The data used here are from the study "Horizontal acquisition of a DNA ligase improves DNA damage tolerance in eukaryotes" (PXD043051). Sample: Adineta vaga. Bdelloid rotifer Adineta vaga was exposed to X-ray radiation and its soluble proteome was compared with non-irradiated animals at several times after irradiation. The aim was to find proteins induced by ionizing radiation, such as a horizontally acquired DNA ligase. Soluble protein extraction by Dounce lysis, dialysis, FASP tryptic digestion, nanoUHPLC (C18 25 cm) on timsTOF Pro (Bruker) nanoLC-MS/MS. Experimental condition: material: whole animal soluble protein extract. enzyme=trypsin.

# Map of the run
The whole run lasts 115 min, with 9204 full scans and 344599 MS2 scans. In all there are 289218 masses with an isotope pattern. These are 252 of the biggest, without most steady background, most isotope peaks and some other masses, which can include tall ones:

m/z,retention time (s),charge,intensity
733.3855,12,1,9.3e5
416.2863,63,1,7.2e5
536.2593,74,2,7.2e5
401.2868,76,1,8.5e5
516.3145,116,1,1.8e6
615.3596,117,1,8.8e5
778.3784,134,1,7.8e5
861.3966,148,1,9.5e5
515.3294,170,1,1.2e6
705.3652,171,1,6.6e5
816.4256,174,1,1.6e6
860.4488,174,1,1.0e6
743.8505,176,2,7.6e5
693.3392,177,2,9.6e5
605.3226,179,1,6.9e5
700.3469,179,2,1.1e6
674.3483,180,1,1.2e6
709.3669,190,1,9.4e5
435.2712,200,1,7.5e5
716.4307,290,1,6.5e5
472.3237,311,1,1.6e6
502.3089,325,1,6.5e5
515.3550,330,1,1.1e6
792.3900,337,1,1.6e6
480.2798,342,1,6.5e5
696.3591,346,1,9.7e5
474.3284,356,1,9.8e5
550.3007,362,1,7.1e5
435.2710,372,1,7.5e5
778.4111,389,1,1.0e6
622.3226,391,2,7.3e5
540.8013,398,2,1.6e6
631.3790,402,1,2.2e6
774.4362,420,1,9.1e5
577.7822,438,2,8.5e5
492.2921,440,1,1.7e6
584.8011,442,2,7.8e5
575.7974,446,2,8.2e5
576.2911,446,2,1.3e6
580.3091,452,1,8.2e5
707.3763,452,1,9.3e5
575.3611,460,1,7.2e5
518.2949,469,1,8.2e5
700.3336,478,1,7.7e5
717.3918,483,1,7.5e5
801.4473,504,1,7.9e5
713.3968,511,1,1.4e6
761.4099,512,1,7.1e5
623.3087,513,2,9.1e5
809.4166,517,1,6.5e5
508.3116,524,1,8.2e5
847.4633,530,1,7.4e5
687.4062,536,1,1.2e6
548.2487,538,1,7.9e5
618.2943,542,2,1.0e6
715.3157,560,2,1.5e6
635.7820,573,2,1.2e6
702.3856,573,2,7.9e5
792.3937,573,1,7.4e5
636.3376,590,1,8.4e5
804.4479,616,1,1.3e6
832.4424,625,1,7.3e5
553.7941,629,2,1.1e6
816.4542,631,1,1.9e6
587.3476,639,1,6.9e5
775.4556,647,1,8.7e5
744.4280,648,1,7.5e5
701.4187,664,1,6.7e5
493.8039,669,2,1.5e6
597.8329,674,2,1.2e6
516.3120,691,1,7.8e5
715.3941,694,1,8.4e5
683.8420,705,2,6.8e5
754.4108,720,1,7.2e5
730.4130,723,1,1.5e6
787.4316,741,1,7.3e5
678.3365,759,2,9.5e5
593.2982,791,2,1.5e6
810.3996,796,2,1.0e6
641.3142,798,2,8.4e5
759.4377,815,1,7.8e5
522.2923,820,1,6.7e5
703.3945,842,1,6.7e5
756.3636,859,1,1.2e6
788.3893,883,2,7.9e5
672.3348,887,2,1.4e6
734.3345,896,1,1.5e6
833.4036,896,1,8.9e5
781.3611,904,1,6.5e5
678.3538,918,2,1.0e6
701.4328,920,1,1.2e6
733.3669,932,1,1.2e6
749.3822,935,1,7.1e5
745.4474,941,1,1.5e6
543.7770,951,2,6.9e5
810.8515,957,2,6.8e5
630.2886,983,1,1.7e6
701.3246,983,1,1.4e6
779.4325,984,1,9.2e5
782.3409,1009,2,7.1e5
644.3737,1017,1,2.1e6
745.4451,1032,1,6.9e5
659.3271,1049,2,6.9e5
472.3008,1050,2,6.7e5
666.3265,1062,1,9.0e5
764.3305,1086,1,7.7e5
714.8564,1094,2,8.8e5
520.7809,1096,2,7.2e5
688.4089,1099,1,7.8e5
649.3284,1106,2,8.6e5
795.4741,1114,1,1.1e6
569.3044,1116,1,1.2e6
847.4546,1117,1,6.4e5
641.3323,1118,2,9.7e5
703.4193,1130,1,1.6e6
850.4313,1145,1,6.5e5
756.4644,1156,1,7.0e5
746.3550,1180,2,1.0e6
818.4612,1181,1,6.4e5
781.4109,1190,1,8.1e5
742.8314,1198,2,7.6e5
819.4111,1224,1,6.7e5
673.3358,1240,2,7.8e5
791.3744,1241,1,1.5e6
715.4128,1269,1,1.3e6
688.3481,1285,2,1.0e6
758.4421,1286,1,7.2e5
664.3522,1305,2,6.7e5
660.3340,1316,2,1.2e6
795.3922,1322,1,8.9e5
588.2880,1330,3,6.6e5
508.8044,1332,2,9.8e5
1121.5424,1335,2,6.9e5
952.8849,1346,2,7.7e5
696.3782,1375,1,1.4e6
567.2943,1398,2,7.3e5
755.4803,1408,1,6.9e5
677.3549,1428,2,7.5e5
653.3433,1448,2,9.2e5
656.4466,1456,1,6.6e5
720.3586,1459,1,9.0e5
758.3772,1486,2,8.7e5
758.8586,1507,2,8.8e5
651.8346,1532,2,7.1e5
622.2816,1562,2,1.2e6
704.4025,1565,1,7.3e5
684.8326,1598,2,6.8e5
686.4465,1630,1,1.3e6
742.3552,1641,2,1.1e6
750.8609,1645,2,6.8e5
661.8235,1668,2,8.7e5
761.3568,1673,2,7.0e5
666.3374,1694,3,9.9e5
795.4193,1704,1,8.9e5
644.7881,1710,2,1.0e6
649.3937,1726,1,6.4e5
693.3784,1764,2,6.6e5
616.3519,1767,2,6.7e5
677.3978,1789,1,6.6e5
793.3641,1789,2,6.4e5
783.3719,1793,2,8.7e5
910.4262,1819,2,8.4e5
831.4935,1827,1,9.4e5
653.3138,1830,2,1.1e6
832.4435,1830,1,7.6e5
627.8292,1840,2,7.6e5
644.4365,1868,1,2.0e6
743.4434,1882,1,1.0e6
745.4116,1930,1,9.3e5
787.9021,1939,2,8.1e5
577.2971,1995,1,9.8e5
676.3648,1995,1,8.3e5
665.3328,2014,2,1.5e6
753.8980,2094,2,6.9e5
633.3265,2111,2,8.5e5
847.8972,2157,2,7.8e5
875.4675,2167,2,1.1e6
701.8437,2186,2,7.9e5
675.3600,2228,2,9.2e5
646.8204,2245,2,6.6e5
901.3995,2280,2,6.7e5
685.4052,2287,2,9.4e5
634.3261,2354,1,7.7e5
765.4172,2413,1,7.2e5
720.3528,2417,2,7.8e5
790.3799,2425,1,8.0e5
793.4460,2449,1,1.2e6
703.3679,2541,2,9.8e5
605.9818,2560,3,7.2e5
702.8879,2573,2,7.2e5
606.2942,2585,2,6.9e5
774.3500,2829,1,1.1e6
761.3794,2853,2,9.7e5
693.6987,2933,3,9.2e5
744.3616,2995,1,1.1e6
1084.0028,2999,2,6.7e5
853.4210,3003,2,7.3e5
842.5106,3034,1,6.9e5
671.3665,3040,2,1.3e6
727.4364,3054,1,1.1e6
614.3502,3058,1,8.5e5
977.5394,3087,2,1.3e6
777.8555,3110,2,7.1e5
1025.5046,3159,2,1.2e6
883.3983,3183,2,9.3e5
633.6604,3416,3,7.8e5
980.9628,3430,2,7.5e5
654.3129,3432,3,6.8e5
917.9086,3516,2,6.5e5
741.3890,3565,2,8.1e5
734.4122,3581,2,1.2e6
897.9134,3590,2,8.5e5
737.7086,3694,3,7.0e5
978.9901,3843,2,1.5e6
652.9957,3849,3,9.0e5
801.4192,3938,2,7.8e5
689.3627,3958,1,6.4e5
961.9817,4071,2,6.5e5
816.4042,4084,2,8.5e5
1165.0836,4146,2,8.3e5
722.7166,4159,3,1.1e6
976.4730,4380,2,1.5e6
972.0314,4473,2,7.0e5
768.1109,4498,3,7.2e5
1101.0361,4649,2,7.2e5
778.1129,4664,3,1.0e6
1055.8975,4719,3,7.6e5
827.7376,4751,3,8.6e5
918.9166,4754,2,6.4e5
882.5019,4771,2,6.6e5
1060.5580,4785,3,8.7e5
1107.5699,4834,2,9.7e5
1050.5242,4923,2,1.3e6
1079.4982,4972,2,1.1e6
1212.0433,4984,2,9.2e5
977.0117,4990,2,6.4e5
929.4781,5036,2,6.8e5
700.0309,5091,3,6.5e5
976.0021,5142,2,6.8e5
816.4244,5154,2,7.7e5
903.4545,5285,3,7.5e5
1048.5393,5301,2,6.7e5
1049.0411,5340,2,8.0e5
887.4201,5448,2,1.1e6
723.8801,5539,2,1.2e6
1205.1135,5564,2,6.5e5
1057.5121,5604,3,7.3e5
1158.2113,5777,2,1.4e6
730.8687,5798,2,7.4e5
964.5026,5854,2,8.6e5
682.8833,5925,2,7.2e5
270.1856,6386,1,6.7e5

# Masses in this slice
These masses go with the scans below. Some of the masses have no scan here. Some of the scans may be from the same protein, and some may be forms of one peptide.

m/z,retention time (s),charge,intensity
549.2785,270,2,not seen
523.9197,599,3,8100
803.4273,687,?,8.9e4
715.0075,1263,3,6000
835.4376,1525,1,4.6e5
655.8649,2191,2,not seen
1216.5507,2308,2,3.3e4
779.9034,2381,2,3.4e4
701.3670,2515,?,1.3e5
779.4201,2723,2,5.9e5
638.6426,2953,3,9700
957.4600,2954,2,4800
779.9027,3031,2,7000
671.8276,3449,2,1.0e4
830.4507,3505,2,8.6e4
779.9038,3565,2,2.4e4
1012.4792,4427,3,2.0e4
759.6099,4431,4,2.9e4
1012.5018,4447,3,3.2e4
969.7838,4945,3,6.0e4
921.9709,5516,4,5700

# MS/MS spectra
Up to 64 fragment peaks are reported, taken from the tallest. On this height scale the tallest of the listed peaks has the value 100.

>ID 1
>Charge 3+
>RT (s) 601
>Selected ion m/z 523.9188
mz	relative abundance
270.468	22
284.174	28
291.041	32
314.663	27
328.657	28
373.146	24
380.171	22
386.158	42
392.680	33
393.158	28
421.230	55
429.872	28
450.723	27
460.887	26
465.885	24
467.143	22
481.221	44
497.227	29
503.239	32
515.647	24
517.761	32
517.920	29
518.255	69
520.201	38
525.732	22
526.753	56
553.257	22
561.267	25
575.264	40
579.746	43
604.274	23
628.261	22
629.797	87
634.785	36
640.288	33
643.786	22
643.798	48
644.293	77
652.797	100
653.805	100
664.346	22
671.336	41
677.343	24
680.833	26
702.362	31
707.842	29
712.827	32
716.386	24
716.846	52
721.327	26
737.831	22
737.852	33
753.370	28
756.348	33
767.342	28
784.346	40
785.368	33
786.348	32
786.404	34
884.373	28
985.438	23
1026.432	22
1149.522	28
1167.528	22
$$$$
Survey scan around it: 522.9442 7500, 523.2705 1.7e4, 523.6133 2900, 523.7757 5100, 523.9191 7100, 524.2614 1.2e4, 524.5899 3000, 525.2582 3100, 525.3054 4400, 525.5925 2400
Explained peaks: none made
Sequence: unidentified

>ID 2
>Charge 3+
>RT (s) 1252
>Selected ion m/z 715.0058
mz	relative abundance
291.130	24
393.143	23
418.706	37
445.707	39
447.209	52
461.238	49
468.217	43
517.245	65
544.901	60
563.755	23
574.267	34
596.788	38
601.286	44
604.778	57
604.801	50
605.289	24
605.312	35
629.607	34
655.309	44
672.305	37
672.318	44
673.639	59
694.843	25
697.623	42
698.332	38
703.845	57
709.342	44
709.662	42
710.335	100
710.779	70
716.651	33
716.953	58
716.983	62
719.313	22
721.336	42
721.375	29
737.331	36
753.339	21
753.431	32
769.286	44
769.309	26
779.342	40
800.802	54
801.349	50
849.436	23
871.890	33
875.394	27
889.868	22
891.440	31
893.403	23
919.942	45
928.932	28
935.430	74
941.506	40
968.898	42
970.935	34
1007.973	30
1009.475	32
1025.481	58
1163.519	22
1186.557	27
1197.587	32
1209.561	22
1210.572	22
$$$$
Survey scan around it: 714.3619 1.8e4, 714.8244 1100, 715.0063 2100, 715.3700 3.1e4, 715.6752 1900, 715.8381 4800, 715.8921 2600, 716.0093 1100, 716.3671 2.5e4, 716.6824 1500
Explained peaks: none made
Sequence: no confident match

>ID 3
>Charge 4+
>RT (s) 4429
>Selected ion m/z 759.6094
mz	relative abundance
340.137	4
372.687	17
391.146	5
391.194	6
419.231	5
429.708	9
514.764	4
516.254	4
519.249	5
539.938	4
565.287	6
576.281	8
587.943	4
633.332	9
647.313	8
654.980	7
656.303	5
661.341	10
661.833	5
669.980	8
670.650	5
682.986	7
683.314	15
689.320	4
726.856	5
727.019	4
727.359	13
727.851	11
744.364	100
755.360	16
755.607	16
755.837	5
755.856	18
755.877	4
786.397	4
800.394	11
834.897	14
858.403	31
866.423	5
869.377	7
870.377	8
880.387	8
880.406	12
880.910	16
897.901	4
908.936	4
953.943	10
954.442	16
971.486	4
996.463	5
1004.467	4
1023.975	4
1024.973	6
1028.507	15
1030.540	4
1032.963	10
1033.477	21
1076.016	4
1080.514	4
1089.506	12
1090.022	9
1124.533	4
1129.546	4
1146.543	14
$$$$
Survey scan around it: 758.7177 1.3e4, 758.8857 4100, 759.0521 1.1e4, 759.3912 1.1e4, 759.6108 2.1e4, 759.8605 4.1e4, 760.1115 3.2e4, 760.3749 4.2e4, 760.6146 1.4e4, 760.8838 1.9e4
Explained peaks: none made
Sequence: none found

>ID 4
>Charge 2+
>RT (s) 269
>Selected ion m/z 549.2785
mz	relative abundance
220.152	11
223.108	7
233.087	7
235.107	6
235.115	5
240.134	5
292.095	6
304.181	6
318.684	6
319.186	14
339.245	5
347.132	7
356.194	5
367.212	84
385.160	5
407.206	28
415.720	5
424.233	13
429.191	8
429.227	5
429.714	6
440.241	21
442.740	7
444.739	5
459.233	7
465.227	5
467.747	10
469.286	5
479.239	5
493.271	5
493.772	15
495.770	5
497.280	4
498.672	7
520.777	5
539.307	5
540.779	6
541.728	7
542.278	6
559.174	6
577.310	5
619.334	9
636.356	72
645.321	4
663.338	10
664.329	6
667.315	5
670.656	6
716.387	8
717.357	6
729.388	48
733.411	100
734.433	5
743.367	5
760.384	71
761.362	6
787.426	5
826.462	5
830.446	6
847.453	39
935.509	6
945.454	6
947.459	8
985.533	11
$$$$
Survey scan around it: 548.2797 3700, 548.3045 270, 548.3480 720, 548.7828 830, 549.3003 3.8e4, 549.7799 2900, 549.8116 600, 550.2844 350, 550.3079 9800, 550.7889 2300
Explained peaks:
mz,ion
440.24,y4
539.31,y5 +V
636.36,y6 +P
318.68,y6²⁺
733.41,y7 +P
367.21,y7²⁺
847.45,y8 +N
424.23,y8²⁺
467.75,y9²⁺ +S
619.33,y6-NH3
716.39,y7-NH3
415.72,y8-NH3²⁺
459.23,y9-NH3²⁺
347.13,b3-H2O
223.11,a2
Sequence: YSNPPVHGAR
Posterior probability: 99%
Runners-up: none
From: Aspartate aminotransferase (EDS130_LOCUS20877, A0A814QF44, Adineta ricciae)

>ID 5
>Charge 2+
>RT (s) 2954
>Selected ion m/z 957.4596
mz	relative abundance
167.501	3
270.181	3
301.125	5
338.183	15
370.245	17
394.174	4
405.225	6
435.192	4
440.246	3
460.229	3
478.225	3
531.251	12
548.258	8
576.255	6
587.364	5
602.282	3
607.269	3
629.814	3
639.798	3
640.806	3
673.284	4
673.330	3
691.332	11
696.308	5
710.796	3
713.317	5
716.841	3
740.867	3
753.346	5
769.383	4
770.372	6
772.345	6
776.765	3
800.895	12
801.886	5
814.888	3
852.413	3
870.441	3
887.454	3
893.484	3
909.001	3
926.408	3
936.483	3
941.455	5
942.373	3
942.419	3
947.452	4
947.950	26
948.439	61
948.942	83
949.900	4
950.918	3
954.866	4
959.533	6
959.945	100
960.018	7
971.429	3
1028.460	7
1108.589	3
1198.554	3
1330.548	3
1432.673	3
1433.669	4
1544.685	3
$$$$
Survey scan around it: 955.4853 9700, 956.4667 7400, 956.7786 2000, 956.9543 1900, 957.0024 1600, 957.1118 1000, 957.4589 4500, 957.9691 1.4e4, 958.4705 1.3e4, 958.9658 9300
Explained peaks:
mz,ion
338.18,y2 +YR
696.31,y5 +WGD
971.43,y8 +AGF
1028.46,y9 +G
639.80,y11²⁺ +HI
1432.67,y13 +PG
716.84,y13²⁺
800.90,y15²⁺ +PA
435.19,y3-H2O
394.17,b4-NH3
948.44,p-H2O²⁺
948.94,p-NH3²⁺
405.23,internal PGHI
460.23,internal PAPGH
1433.67,y13 13C
Sequence: QGQPAPGHIGAGFWGDYR
Posterior probability: 90%
Runners-up: none
From: Sphingomyelin phosphodiesterase (EDS130_LOCUS4076, A0A813RV88, Adineta ricciae)

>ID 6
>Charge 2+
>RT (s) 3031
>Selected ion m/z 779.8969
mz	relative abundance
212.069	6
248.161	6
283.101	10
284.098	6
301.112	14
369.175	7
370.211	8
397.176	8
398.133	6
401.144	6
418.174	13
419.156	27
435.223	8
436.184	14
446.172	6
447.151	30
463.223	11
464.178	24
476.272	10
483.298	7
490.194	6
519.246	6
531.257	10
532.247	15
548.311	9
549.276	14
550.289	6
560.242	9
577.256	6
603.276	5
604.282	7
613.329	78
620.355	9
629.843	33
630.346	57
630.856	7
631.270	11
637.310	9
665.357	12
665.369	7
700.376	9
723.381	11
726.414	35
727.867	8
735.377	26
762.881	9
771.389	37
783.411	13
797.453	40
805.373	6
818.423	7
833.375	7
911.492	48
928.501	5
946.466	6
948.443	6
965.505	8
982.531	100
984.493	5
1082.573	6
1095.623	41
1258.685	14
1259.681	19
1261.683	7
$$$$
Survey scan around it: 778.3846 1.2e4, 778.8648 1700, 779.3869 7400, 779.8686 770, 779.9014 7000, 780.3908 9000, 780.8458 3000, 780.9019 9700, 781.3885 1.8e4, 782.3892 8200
Explained peaks:
mz,ion
248.16,y2 +TK
476.27,y4 +EV
613.33,y5 +H
726.41,y6 +I
797.45,y7 +A
911.49,y8 +N
982.53,y9 +A
1095.62,y10 +L
548.31,y10²⁺
1258.69,y11 +Y
629.84,y11²⁺
665.36,y12²⁺ +A
301.11,b3 +NN(+0.98)A
464.18,b4 +Y
577.26,b5 +L
833.38,b8 +ANA
946.47,b9 +I
965.51,y9-NH3
212.07,b2-H2O
283.10,b3-H2O
446.17,b4-H2O
447.15,b4-NH3
560.24,b5-NH3
631.27,b6-NH3
436.18,a4
771.39,p-NH3²⁺
370.21,internal LANA
1259.68,y11 13C
Sequence: NN(+0.98)AYLANAIHEVTK
Posterior probability: 90%
Runners-up: N(+0.98)NAYLANAIHEVTK (10%)
These differ only in where the modification sits.
From: Aspartate aminotransferase (EDS130_LOCUS20877, A0A814QF44, Adineta ricciae)

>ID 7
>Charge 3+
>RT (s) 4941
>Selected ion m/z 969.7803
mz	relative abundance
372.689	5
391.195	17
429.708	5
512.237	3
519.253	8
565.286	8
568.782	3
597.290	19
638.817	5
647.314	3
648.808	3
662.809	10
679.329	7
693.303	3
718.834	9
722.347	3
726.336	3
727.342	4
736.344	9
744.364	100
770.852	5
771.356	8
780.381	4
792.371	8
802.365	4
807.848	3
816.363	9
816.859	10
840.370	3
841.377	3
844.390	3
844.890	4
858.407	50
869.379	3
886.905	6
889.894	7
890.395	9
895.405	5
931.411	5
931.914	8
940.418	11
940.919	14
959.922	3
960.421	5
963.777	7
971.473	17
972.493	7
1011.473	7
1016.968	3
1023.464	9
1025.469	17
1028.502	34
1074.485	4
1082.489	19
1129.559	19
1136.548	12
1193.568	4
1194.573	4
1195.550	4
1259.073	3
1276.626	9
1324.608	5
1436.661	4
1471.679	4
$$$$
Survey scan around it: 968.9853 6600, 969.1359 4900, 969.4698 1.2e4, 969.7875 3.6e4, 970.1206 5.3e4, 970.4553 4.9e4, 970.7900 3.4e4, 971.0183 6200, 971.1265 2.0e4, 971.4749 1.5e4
Explained peaks: none made
Sequence: none found

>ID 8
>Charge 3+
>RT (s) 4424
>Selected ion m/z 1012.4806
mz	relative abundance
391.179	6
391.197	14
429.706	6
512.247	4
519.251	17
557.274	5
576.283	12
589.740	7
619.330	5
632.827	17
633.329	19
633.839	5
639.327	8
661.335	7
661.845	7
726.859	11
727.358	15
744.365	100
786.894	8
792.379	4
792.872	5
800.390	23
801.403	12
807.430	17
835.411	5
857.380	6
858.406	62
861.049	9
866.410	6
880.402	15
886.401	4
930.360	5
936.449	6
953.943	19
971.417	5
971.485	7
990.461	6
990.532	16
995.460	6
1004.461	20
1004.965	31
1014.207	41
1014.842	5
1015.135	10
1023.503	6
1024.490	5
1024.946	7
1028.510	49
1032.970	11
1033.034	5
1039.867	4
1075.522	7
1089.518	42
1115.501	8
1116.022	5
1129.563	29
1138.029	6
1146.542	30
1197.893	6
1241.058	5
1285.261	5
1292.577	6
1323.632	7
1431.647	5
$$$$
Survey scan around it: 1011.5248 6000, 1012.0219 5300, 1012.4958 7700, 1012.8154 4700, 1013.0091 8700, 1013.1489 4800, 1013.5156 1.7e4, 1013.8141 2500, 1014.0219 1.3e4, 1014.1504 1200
Explained peaks: none made
Sequence: no reliable match

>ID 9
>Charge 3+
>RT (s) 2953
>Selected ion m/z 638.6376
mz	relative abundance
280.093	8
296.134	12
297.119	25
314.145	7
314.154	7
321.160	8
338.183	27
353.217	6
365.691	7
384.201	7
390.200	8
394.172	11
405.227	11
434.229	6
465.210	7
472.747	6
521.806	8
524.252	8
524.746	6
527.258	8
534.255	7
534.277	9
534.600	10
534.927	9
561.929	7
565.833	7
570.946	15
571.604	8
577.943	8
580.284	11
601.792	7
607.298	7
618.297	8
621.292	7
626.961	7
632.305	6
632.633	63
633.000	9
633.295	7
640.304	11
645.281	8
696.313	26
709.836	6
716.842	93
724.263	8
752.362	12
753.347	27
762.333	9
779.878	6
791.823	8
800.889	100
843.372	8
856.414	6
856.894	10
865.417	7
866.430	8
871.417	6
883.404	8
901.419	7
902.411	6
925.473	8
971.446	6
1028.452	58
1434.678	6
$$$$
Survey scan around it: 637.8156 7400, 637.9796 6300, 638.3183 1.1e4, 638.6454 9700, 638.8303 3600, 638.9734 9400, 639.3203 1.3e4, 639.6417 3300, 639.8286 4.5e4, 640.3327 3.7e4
Same neutral mass as scan 5, at another charge and at about the same time. The peaks in common include that scan's y2, y5, y8, y9, y13²⁺ and y15²⁺.
Explained peaks:
mz,ion
338.18,y2 +YR
696.31,y5 +WGD
843.37,y6 +F
971.45,y8 +AG
1028.45,y9 +G
716.84,y13²⁺
752.36,y14²⁺ +A
800.89,y15²⁺ +P
314.15,b3 +QGQ
321.16,y2-NH3
856.41,y16-NH3²⁺
296.13,b3-H2O
297.12,b3-NH3
394.17,b4-NH3
465.21,b5-NH3
618.30,b7-H2O
925.47,b10-H2O
527.26,b12-H2O²⁺
779.88,b16-H2O²⁺
632.63,p-H2O³⁺
405.23,internal PGHI
Sequence: QGQPAPGHIGAGFWGDYR
Posterior probability: 90%
Runners-up: none
From: Sphingomyelin phosphodiesterase (EDS130_LOCUS4076, A0A813RV88, Adineta ricciae)

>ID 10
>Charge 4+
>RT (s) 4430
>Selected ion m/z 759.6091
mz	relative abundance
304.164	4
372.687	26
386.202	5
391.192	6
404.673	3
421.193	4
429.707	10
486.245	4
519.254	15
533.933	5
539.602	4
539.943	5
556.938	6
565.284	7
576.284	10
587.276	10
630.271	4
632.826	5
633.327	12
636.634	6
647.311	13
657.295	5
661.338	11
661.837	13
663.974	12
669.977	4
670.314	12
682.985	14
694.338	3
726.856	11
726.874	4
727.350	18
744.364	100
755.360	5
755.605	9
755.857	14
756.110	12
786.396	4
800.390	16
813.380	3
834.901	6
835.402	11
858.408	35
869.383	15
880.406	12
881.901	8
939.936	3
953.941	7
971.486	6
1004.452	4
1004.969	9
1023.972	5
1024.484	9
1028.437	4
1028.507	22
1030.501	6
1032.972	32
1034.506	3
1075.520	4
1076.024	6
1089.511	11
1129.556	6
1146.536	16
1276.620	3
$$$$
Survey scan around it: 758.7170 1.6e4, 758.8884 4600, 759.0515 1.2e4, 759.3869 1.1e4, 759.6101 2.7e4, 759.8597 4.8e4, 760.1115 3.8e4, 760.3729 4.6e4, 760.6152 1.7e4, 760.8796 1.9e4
Explained peaks: none made
Sequence: unknown

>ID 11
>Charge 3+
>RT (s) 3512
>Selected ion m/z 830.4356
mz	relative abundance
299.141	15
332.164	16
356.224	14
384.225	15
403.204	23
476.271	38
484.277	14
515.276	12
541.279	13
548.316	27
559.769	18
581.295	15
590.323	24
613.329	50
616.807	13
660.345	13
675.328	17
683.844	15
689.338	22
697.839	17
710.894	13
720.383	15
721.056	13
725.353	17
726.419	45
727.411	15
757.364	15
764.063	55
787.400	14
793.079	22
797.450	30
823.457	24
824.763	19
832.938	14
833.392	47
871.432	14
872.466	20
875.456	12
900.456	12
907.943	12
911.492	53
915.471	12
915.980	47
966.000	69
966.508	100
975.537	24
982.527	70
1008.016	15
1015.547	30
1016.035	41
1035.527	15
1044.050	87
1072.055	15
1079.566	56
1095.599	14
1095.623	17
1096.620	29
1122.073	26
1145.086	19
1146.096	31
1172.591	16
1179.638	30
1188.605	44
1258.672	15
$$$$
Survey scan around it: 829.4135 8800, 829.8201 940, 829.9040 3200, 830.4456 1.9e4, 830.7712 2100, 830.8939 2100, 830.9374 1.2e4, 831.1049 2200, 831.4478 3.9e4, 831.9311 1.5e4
Against scan 6, the neutral mass is about 930.51 Da heavier. Recurring here: scan 6's y5, y6, y7, y8, y9, y10, y10²⁺ and y11.
Explained peaks:
mz,ion
476.27,y4
613.33,y5 +H
726.42,y6 +I
797.45,y7 +A
911.49,y8 +N
982.53,y9 +A
1095.62,y10 +L
548.32,y10²⁺
1258.67,y11 +Y
915.47,y16²⁺
966.00,y17²⁺ +T
1015.55,y18²⁺ +V
1044.05,y19²⁺ +G
1079.57,y20²⁺ +A
1145.09,y21²⁺ +M
1188.61,y22²⁺ +S
332.16,b3 +ISM
403.20,b4 +A
660.35,b7 +GVT
697.84,b13²⁺
1035.53,y19-NH3²⁺
541.28,b6-H2O
689.34,b13-NH3²⁺
824.76,p-NH3³⁺
966.51,y17²⁺ 13C
Sequence: ISMAGVTSK(+57.02)NNAYLANAIHEVTK
Posterior probability: 70%
Runners-up: none
From: Aspartate aminotransferase (EDS130_LOCUS20877, A0A814QF44, Adineta ricciae), if the peptide is right

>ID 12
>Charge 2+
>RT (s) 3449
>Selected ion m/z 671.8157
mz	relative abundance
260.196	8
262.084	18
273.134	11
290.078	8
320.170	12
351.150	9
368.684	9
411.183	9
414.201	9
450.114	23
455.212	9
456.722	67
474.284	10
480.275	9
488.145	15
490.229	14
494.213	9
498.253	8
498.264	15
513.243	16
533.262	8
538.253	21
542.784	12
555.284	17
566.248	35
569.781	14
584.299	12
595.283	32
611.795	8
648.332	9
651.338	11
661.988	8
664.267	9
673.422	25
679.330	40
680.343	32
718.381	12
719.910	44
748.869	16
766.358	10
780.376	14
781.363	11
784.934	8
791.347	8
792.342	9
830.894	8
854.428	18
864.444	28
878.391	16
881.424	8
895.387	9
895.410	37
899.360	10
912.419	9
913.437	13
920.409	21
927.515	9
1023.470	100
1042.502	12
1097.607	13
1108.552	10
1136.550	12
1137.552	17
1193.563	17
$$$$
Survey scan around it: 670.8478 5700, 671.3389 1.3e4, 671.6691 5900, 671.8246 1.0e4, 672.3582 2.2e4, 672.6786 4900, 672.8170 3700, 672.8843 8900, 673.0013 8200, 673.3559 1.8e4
Explained peaks:
mz,ion
320.17,y3 +IGM
1042.50,y9
566.25,b4
679.33,b5 +I
780.38,b6 +T
895.41,b7 +D
1023.47,b8 +Q
1136.55,b9 +I
1193.56,b10 +G
513.24,y9-NH3²⁺
411.18,b3-H2O
878.39,b7-NH3
273.13,a2
538.25,a4
651.34,a5
1108.55,a9
414.20,internal DQIG
1137.55,b9 13C
Sequence: NWQHITDQIGM
Posterior probability: 99%
Runners-up: none
From: Aspartate aminotransferase (EDS130_LOCUS20877, A0A814QF44, Adineta ricciae)

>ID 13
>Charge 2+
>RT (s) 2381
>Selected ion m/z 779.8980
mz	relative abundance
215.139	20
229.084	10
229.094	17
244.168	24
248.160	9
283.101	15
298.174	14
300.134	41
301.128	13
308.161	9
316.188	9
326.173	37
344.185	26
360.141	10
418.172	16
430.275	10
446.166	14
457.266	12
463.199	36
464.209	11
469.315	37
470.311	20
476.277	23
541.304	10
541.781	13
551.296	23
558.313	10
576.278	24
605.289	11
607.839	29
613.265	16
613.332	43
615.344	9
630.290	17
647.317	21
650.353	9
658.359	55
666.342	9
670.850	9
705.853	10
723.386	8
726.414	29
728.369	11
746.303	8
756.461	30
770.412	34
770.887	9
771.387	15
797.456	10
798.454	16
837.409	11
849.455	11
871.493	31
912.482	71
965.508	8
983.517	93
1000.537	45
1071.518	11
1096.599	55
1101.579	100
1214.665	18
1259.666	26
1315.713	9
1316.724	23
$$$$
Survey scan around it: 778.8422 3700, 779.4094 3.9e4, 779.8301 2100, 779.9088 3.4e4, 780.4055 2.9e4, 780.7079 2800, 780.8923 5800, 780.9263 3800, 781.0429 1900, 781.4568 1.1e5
Same precursor as scan 6, but 11 min earlier. A modification may sit on another residue here, which would move the fragments between the two sites. The peaks in common include that scan's y2, y4, y5, y6 and y7.
Explained peaks:
mz,ion
248.16,y2 +TK
476.28,y4 +EV
613.33,y5 +H
726.41,y6 +I
797.46,y7 +A
912.48,y8 +N(+0.98)
983.52,y9 +A
1096.60,y10 +L
1259.67,y11 +Y
229.09,b2 +NN
300.13,b3 +A
463.20,b4 +Y
576.28,b5 +L
647.32,b6 +A
965.51,y9-H2O
283.10,b3-NH3
446.17,b4-NH3
630.29,b6-NH3
770.89,p-H2O²⁺
771.39,p-NH3²⁺
Sequence: NNAYLAN(+0.98)AIHEVTK
Posterior probability: 99%
Runners-up: none
From: Aspartate aminotransferase (EDS130_LOCUS20877, A0A814QF44, Adineta ricciae)

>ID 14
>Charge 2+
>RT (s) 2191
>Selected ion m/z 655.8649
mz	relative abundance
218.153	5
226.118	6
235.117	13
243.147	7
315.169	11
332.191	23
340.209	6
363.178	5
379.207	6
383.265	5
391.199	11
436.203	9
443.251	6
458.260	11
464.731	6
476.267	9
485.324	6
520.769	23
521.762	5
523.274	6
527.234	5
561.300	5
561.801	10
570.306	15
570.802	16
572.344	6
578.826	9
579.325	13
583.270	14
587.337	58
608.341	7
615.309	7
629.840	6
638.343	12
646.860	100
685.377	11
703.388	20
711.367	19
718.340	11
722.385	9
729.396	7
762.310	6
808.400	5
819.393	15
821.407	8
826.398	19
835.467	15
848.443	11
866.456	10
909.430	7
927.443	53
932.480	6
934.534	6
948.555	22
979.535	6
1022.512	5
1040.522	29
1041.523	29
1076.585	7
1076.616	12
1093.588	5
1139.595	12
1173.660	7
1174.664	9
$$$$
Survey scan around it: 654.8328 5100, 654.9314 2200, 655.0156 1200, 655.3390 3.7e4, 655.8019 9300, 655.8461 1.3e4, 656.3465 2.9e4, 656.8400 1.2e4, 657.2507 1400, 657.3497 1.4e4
Explained peaks:
mz,ion
218.15,y2 +AK
332.19,y3 +N
608.34,y5 +YL
722.39,y6 +N
835.47,y7 +I
948.56,y8 +I
1076.62,y9 +Q
1173.66,y10 +P
587.34,y10²⁺
235.12,b2 +HP
363.18,b3 +Q
476.27,b4 +I
703.39,b6 +IN
866.46,b7 +Y
979.54,b8 +L
1093.59,b9 +N
315.17,y3-NH3
578.83,y10-NH3²⁺
458.26,b4-H2O
685.38,b6-H2O
848.44,b7-H2O
646.86,p-H2O²⁺
226.12,internal PQ
391.20,internal INY
729.40,internal PQIINY
579.33,y10-NH3²⁺ 13C
1174.66,y10 13C
Sequence: HPQIINYLNAK
Posterior probability: 99%
Runners-up: none
From: Isovaleryl-CoA dehydrogenase, mitochondrial (XAT740_LOCUS25314, A0A814YSK1, Adineta ricciae)

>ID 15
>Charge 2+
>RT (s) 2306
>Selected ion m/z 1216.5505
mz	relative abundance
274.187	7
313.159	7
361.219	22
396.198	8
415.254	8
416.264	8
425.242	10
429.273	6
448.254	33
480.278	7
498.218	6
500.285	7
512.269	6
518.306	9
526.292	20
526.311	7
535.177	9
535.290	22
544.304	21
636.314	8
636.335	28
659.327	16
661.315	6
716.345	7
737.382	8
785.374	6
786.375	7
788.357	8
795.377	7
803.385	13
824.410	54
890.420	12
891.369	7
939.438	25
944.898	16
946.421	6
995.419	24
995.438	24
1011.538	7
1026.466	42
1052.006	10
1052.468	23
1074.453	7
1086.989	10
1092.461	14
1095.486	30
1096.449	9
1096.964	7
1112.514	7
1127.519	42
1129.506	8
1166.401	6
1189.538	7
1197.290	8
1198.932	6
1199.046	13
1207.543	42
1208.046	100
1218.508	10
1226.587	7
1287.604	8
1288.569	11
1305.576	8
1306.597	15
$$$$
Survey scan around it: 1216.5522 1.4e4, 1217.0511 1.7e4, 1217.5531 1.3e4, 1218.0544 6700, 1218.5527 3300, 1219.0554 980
Explained peaks: none made
Sequence: no peptide assigned

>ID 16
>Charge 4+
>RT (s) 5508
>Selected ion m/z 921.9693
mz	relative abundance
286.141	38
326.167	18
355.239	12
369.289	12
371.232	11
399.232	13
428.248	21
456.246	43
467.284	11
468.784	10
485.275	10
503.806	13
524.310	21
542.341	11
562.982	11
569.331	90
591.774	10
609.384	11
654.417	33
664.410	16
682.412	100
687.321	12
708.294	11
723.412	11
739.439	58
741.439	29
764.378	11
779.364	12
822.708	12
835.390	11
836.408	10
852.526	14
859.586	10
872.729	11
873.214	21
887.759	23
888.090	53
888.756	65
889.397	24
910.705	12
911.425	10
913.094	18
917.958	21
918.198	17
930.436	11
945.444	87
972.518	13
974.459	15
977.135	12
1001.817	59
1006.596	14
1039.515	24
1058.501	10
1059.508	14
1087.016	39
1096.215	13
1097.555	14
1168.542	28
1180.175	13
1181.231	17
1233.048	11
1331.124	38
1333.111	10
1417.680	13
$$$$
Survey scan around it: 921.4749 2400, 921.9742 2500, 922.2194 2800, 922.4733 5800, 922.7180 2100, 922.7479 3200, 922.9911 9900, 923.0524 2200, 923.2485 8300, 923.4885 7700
Explained peaks:
mz,ion
835.39,y7
1058.50,y18²⁺
1087.02,y19²⁺ +G
1168.54,y20²⁺ +Y
779.36,y20³⁺
1233.05,y21²⁺ +E
1331.12,y23²⁺ +PV
887.76,y23³⁺
911.43,y24³⁺ +A
1001.82,y27³⁺ +GIT
1039.52,y28³⁺ +L
1096.22,y30³⁺ +GL
286.14,b3 +LGD
456.25,b5 +LG
569.33,b6 +L
682.41,b7 +L
739.44,b8 +G
852.53,b9 +I
664.41,b7-H2O
1006.60,b11-H2O
428.25,a5
654.42,a7
888.09,y23³⁺ 13C
Sequence: LGDLGLLGITAPVEYGGLGLHYTEHC(+57.02)IAMEEISR
Posterior probability: 90%
Runners-up: none
From: a variant or close relative of Isovaleryl-CoA dehydrogenase, mitochondrial (XAT740_LOCUS25314, A0A814YSK1, Adineta ricciae)

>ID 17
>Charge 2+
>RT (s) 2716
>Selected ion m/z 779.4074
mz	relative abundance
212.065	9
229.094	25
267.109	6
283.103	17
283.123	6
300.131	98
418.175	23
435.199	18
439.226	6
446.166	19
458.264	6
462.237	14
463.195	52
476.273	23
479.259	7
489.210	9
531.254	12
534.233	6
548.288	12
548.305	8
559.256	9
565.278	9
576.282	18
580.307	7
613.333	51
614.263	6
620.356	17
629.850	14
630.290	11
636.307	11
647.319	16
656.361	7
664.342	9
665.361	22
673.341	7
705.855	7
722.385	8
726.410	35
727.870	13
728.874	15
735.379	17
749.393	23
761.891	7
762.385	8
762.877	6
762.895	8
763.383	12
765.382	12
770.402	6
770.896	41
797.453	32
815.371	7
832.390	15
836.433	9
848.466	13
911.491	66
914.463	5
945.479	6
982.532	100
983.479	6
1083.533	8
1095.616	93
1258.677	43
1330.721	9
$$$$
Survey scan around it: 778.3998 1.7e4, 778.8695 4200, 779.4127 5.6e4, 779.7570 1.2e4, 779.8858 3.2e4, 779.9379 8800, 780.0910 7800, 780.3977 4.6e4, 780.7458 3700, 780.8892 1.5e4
Relative to scan 6, the neutral mass is about 0.98 Da lighter. Shared peaks include scan 6's y7, y8, y9, y10, y10²⁺, y11, y11²⁺ and y12²⁺. Moved by the same mass: scan 6's b3 to 300.13, b4 to 463.20, b5 to 576.28, b8 to 832.39, b9 to 945.48.
Explained peaks:
mz,ion
476.27,y4
613.33,y5 +H
726.41,y6 +I
797.45,y7 +A
911.49,y8 +N
982.53,y9 +A
1095.62,y10 +L
548.31,y10²⁺
1258.68,y11 +Y
629.85,y11²⁺
665.36,y12²⁺ +A
722.39,y13²⁺ +N
229.09,b2 +NN
300.13,b3 +A
463.20,b4 +Y
576.28,b5 +L
647.32,b6 +A
832.39,b8 +NA
945.48,b9 +I
458.26,y4-H2O
656.36,y12-H2O²⁺
212.07,b2-NH3
283.10,b3-NH3
446.17,b4-NH3
559.26,b5-NH3
630.29,b6-NH3
815.37,b8-NH3
435.20,a4
770.40,p-H2O²⁺
770.90,p-NH3²⁺
267.11,internal HE
462.24,internal NAYL
479.26,internal IHEV
Sequence: NNAYLANAIHEVTK
Posterior probability: 99%
Runners-up: none
From: Aspartate aminotransferase (EDS130_LOCUS20877, A0A814QF44, Adineta ricciae)

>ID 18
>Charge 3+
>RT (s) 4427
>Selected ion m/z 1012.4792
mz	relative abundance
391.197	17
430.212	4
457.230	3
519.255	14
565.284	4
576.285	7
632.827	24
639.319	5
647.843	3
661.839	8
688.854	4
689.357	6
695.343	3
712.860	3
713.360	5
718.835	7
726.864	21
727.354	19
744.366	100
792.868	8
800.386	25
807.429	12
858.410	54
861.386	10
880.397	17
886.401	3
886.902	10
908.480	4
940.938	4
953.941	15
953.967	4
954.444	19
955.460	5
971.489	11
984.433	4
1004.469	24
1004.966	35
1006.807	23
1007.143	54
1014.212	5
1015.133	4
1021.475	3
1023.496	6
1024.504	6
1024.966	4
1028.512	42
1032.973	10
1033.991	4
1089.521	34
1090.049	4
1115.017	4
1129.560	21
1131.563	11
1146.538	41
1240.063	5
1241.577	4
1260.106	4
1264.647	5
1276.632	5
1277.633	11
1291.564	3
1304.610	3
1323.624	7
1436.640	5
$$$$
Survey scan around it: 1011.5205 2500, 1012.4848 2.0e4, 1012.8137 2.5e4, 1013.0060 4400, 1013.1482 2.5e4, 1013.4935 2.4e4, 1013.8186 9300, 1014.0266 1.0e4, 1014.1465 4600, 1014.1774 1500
Explained peaks: none made
Sequence: none found

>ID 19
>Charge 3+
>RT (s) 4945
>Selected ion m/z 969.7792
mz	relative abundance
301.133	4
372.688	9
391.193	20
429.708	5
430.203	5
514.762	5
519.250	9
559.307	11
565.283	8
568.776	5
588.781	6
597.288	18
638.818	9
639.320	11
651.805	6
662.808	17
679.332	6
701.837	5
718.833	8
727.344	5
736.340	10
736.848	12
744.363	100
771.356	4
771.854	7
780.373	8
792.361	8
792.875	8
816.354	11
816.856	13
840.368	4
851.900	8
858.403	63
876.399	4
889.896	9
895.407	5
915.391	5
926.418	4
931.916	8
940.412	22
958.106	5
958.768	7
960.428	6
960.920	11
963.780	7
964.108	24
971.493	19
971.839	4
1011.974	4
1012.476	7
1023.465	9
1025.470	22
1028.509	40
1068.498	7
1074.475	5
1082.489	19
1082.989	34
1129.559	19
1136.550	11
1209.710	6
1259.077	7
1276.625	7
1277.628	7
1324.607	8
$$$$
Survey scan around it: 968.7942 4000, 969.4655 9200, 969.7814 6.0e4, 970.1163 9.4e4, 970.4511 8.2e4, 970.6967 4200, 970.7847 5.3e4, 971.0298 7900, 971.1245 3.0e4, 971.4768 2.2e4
Explained peaks: none made
Sequence: no peptide assigned

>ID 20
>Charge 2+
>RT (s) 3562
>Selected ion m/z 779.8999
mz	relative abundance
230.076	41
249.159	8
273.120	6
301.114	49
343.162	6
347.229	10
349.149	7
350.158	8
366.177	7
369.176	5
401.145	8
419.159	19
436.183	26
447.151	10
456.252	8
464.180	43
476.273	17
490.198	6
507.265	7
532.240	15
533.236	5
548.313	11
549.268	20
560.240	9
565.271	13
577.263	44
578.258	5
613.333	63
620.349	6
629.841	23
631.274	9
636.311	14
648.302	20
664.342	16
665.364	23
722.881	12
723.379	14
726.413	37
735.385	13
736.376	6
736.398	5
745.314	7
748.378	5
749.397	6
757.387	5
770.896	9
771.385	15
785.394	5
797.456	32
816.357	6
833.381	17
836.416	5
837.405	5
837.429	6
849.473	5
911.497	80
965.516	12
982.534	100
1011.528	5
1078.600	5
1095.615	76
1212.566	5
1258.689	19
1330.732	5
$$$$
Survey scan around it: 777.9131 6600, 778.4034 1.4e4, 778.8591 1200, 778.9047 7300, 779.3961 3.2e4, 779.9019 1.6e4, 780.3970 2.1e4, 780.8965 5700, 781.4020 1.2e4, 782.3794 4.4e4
The same precursor as scan 13, but 20 min later. A modification may sit on another residue here, which would move the fragments between the two sites. Shared peaks include scan 13's y4, y5, y6 and y7.
Explained peaks:
mz,ion
347.23,y3 +VTK
476.27,y4 +E
613.33,y5 +H
726.41,y6 +I
797.46,y7 +A
911.50,y8 +N
456.25,y8²⁺
982.53,y9 +A
1095.62,y10 +L
548.31,y10²⁺
1258.69,y11 +Y
629.84,y11²⁺
665.36,y12²⁺ +A
722.88,y13²⁺ +N(+0.98)
230.08,b2 +NN(+0.98)
301.11,b3 +A
464.18,b4 +Y
577.26,b5 +L
648.30,b6 +A
833.38,b8 +NA
1212.57,b11 +IHE
965.52,y9-NH3
1078.60,y10-NH3
447.15,b4-NH3
560.24,b5-NH3
631.27,b6-NH3
745.31,b7-NH3
816.36,b8-NH3
273.12,a3
436.18,a4
549.27,a5
770.90,p-H2O²⁺
771.39,p-NH3²⁺
366.18,internal HEV
723.38,y13²⁺ 13C
Sequence: NN(+0.98)AYLANAIHEVTK
Posterior probability: 95%
Runners-up: none
From: Aspartate aminotransferase (EDS130_LOCUS20877, A0A814QF44, Adineta ricciae)

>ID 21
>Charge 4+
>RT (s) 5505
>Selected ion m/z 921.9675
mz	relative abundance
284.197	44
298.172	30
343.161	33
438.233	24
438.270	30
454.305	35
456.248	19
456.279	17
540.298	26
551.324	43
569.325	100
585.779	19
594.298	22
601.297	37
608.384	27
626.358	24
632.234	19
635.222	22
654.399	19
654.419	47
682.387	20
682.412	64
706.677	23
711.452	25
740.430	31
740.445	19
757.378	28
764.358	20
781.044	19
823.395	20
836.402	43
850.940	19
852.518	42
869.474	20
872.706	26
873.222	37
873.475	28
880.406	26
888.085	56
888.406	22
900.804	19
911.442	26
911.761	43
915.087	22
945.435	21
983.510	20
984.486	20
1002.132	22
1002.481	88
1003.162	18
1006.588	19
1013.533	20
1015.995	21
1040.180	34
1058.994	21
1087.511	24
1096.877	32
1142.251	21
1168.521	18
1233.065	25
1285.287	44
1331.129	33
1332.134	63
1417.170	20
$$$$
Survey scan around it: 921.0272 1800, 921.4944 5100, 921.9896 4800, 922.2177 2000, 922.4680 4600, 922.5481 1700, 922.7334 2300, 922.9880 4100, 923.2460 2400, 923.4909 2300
The same precursor as scan 16 and at about the same time. Shared peaks include scan 16's b5, b6, b7, b9, y20²⁺, y21²⁺, y23²⁺ and y24³⁺.
Explained peaks:
mz,ion
764.36,y6
888.41,y14²⁺
1168.52,y20²⁺
1233.07,y21²⁺ +E
1331.13,y23²⁺ +PV
911.44,y24³⁺ +A
1417.17,y25²⁺ +T
456.25,b5
569.33,b6 +L
682.41,b7 +L
852.52,b9 +GI
438.23,b5-H2O
551.32,b6-H2O
1006.59,b11-H2O
654.42,a7
284.20,internal LGL
343.16,internal GDLG
Sequence: LGDLGLLGITAPVEYGGLGLHYTEHC(+57.02)IAMEEISR
Posterior probability: 90%
Runners-up: none
From: a variant or close relative of Isovaleryl-CoA dehydrogenase, mitochondrial (XAT740_LOCUS25314, A0A814YSK1, Adineta ricciae)

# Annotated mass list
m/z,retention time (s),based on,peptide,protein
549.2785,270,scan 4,YSNPPVHGAR,Aspartate aminotransferase (A0A814QF44)
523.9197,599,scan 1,unknown,-
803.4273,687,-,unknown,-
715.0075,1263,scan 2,unknown,-
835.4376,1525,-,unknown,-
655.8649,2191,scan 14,HPQIINYLNAK,"Isovaleryl-CoA dehydrogenase, mitochondrial (A0A814YSK1)"
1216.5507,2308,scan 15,unknown,-
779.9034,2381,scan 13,NNAYLAN(+0.98)AIHEVTK,Aspartate aminotransferase (A0A814QF44)
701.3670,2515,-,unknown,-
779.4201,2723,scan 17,NNAYLANAIHEVTK,Aspartate aminotransferase (A0A814QF44)
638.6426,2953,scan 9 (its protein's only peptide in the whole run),QGQPAPGHIGAGFWGDYR,Sphingomyelin phosphodiesterase (A0A813RV88) (rests on one peptide)
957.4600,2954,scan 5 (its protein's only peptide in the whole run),QGQPAPGHIGAGFWGDYR,Sphingomyelin phosphodiesterase (A0A813RV88) (rests on one peptide)
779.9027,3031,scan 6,NN(+0.98)AYLANAIHEVTK (site uncertain),Aspartate aminotransferase (A0A814QF44)
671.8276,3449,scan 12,NWQHITDQIGM,Aspartate aminotransferase (A0A814QF44)
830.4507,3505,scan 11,ISMAGVTSK(+57.02)NNAYLANAIHEVTK (uncertain),"Aspartate aminotransferase (A0A814QF44), if the peptide is right"
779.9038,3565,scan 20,NN(+0.98)AYLANAIHEVTK,Aspartate aminotransferase (A0A814QF44)
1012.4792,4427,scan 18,unknown,-
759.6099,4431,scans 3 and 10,unknown,-
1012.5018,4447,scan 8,unknown,-
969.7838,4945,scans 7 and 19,unknown,-
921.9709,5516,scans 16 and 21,LGDLGLLGITAPVEYGGLGLHYTEHC(+57.02)IAMEEISR,"a variant or close relative of Isovaleryl-CoA dehydrogenase, mitochondrial (A0A814YSK1)"

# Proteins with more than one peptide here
- Scans 4, 6, 12, 13, 17 and 20: 3 peptides of Aspartate aminotransferase (EDS130_LOCUS20877, A0A814QF44, Adineta ricciae). These scans cover residues 342-351, 396-406 and 443-456 of its 456 residues. Scan 11 may belong here too.
- Scans 14, 16 and 21: 2 peptides of Isovaleryl-CoA dehydrogenase, mitochondrial (XAT740_LOCUS25314, A0A814YSK1, Adineta ricciae) or of its close relatives.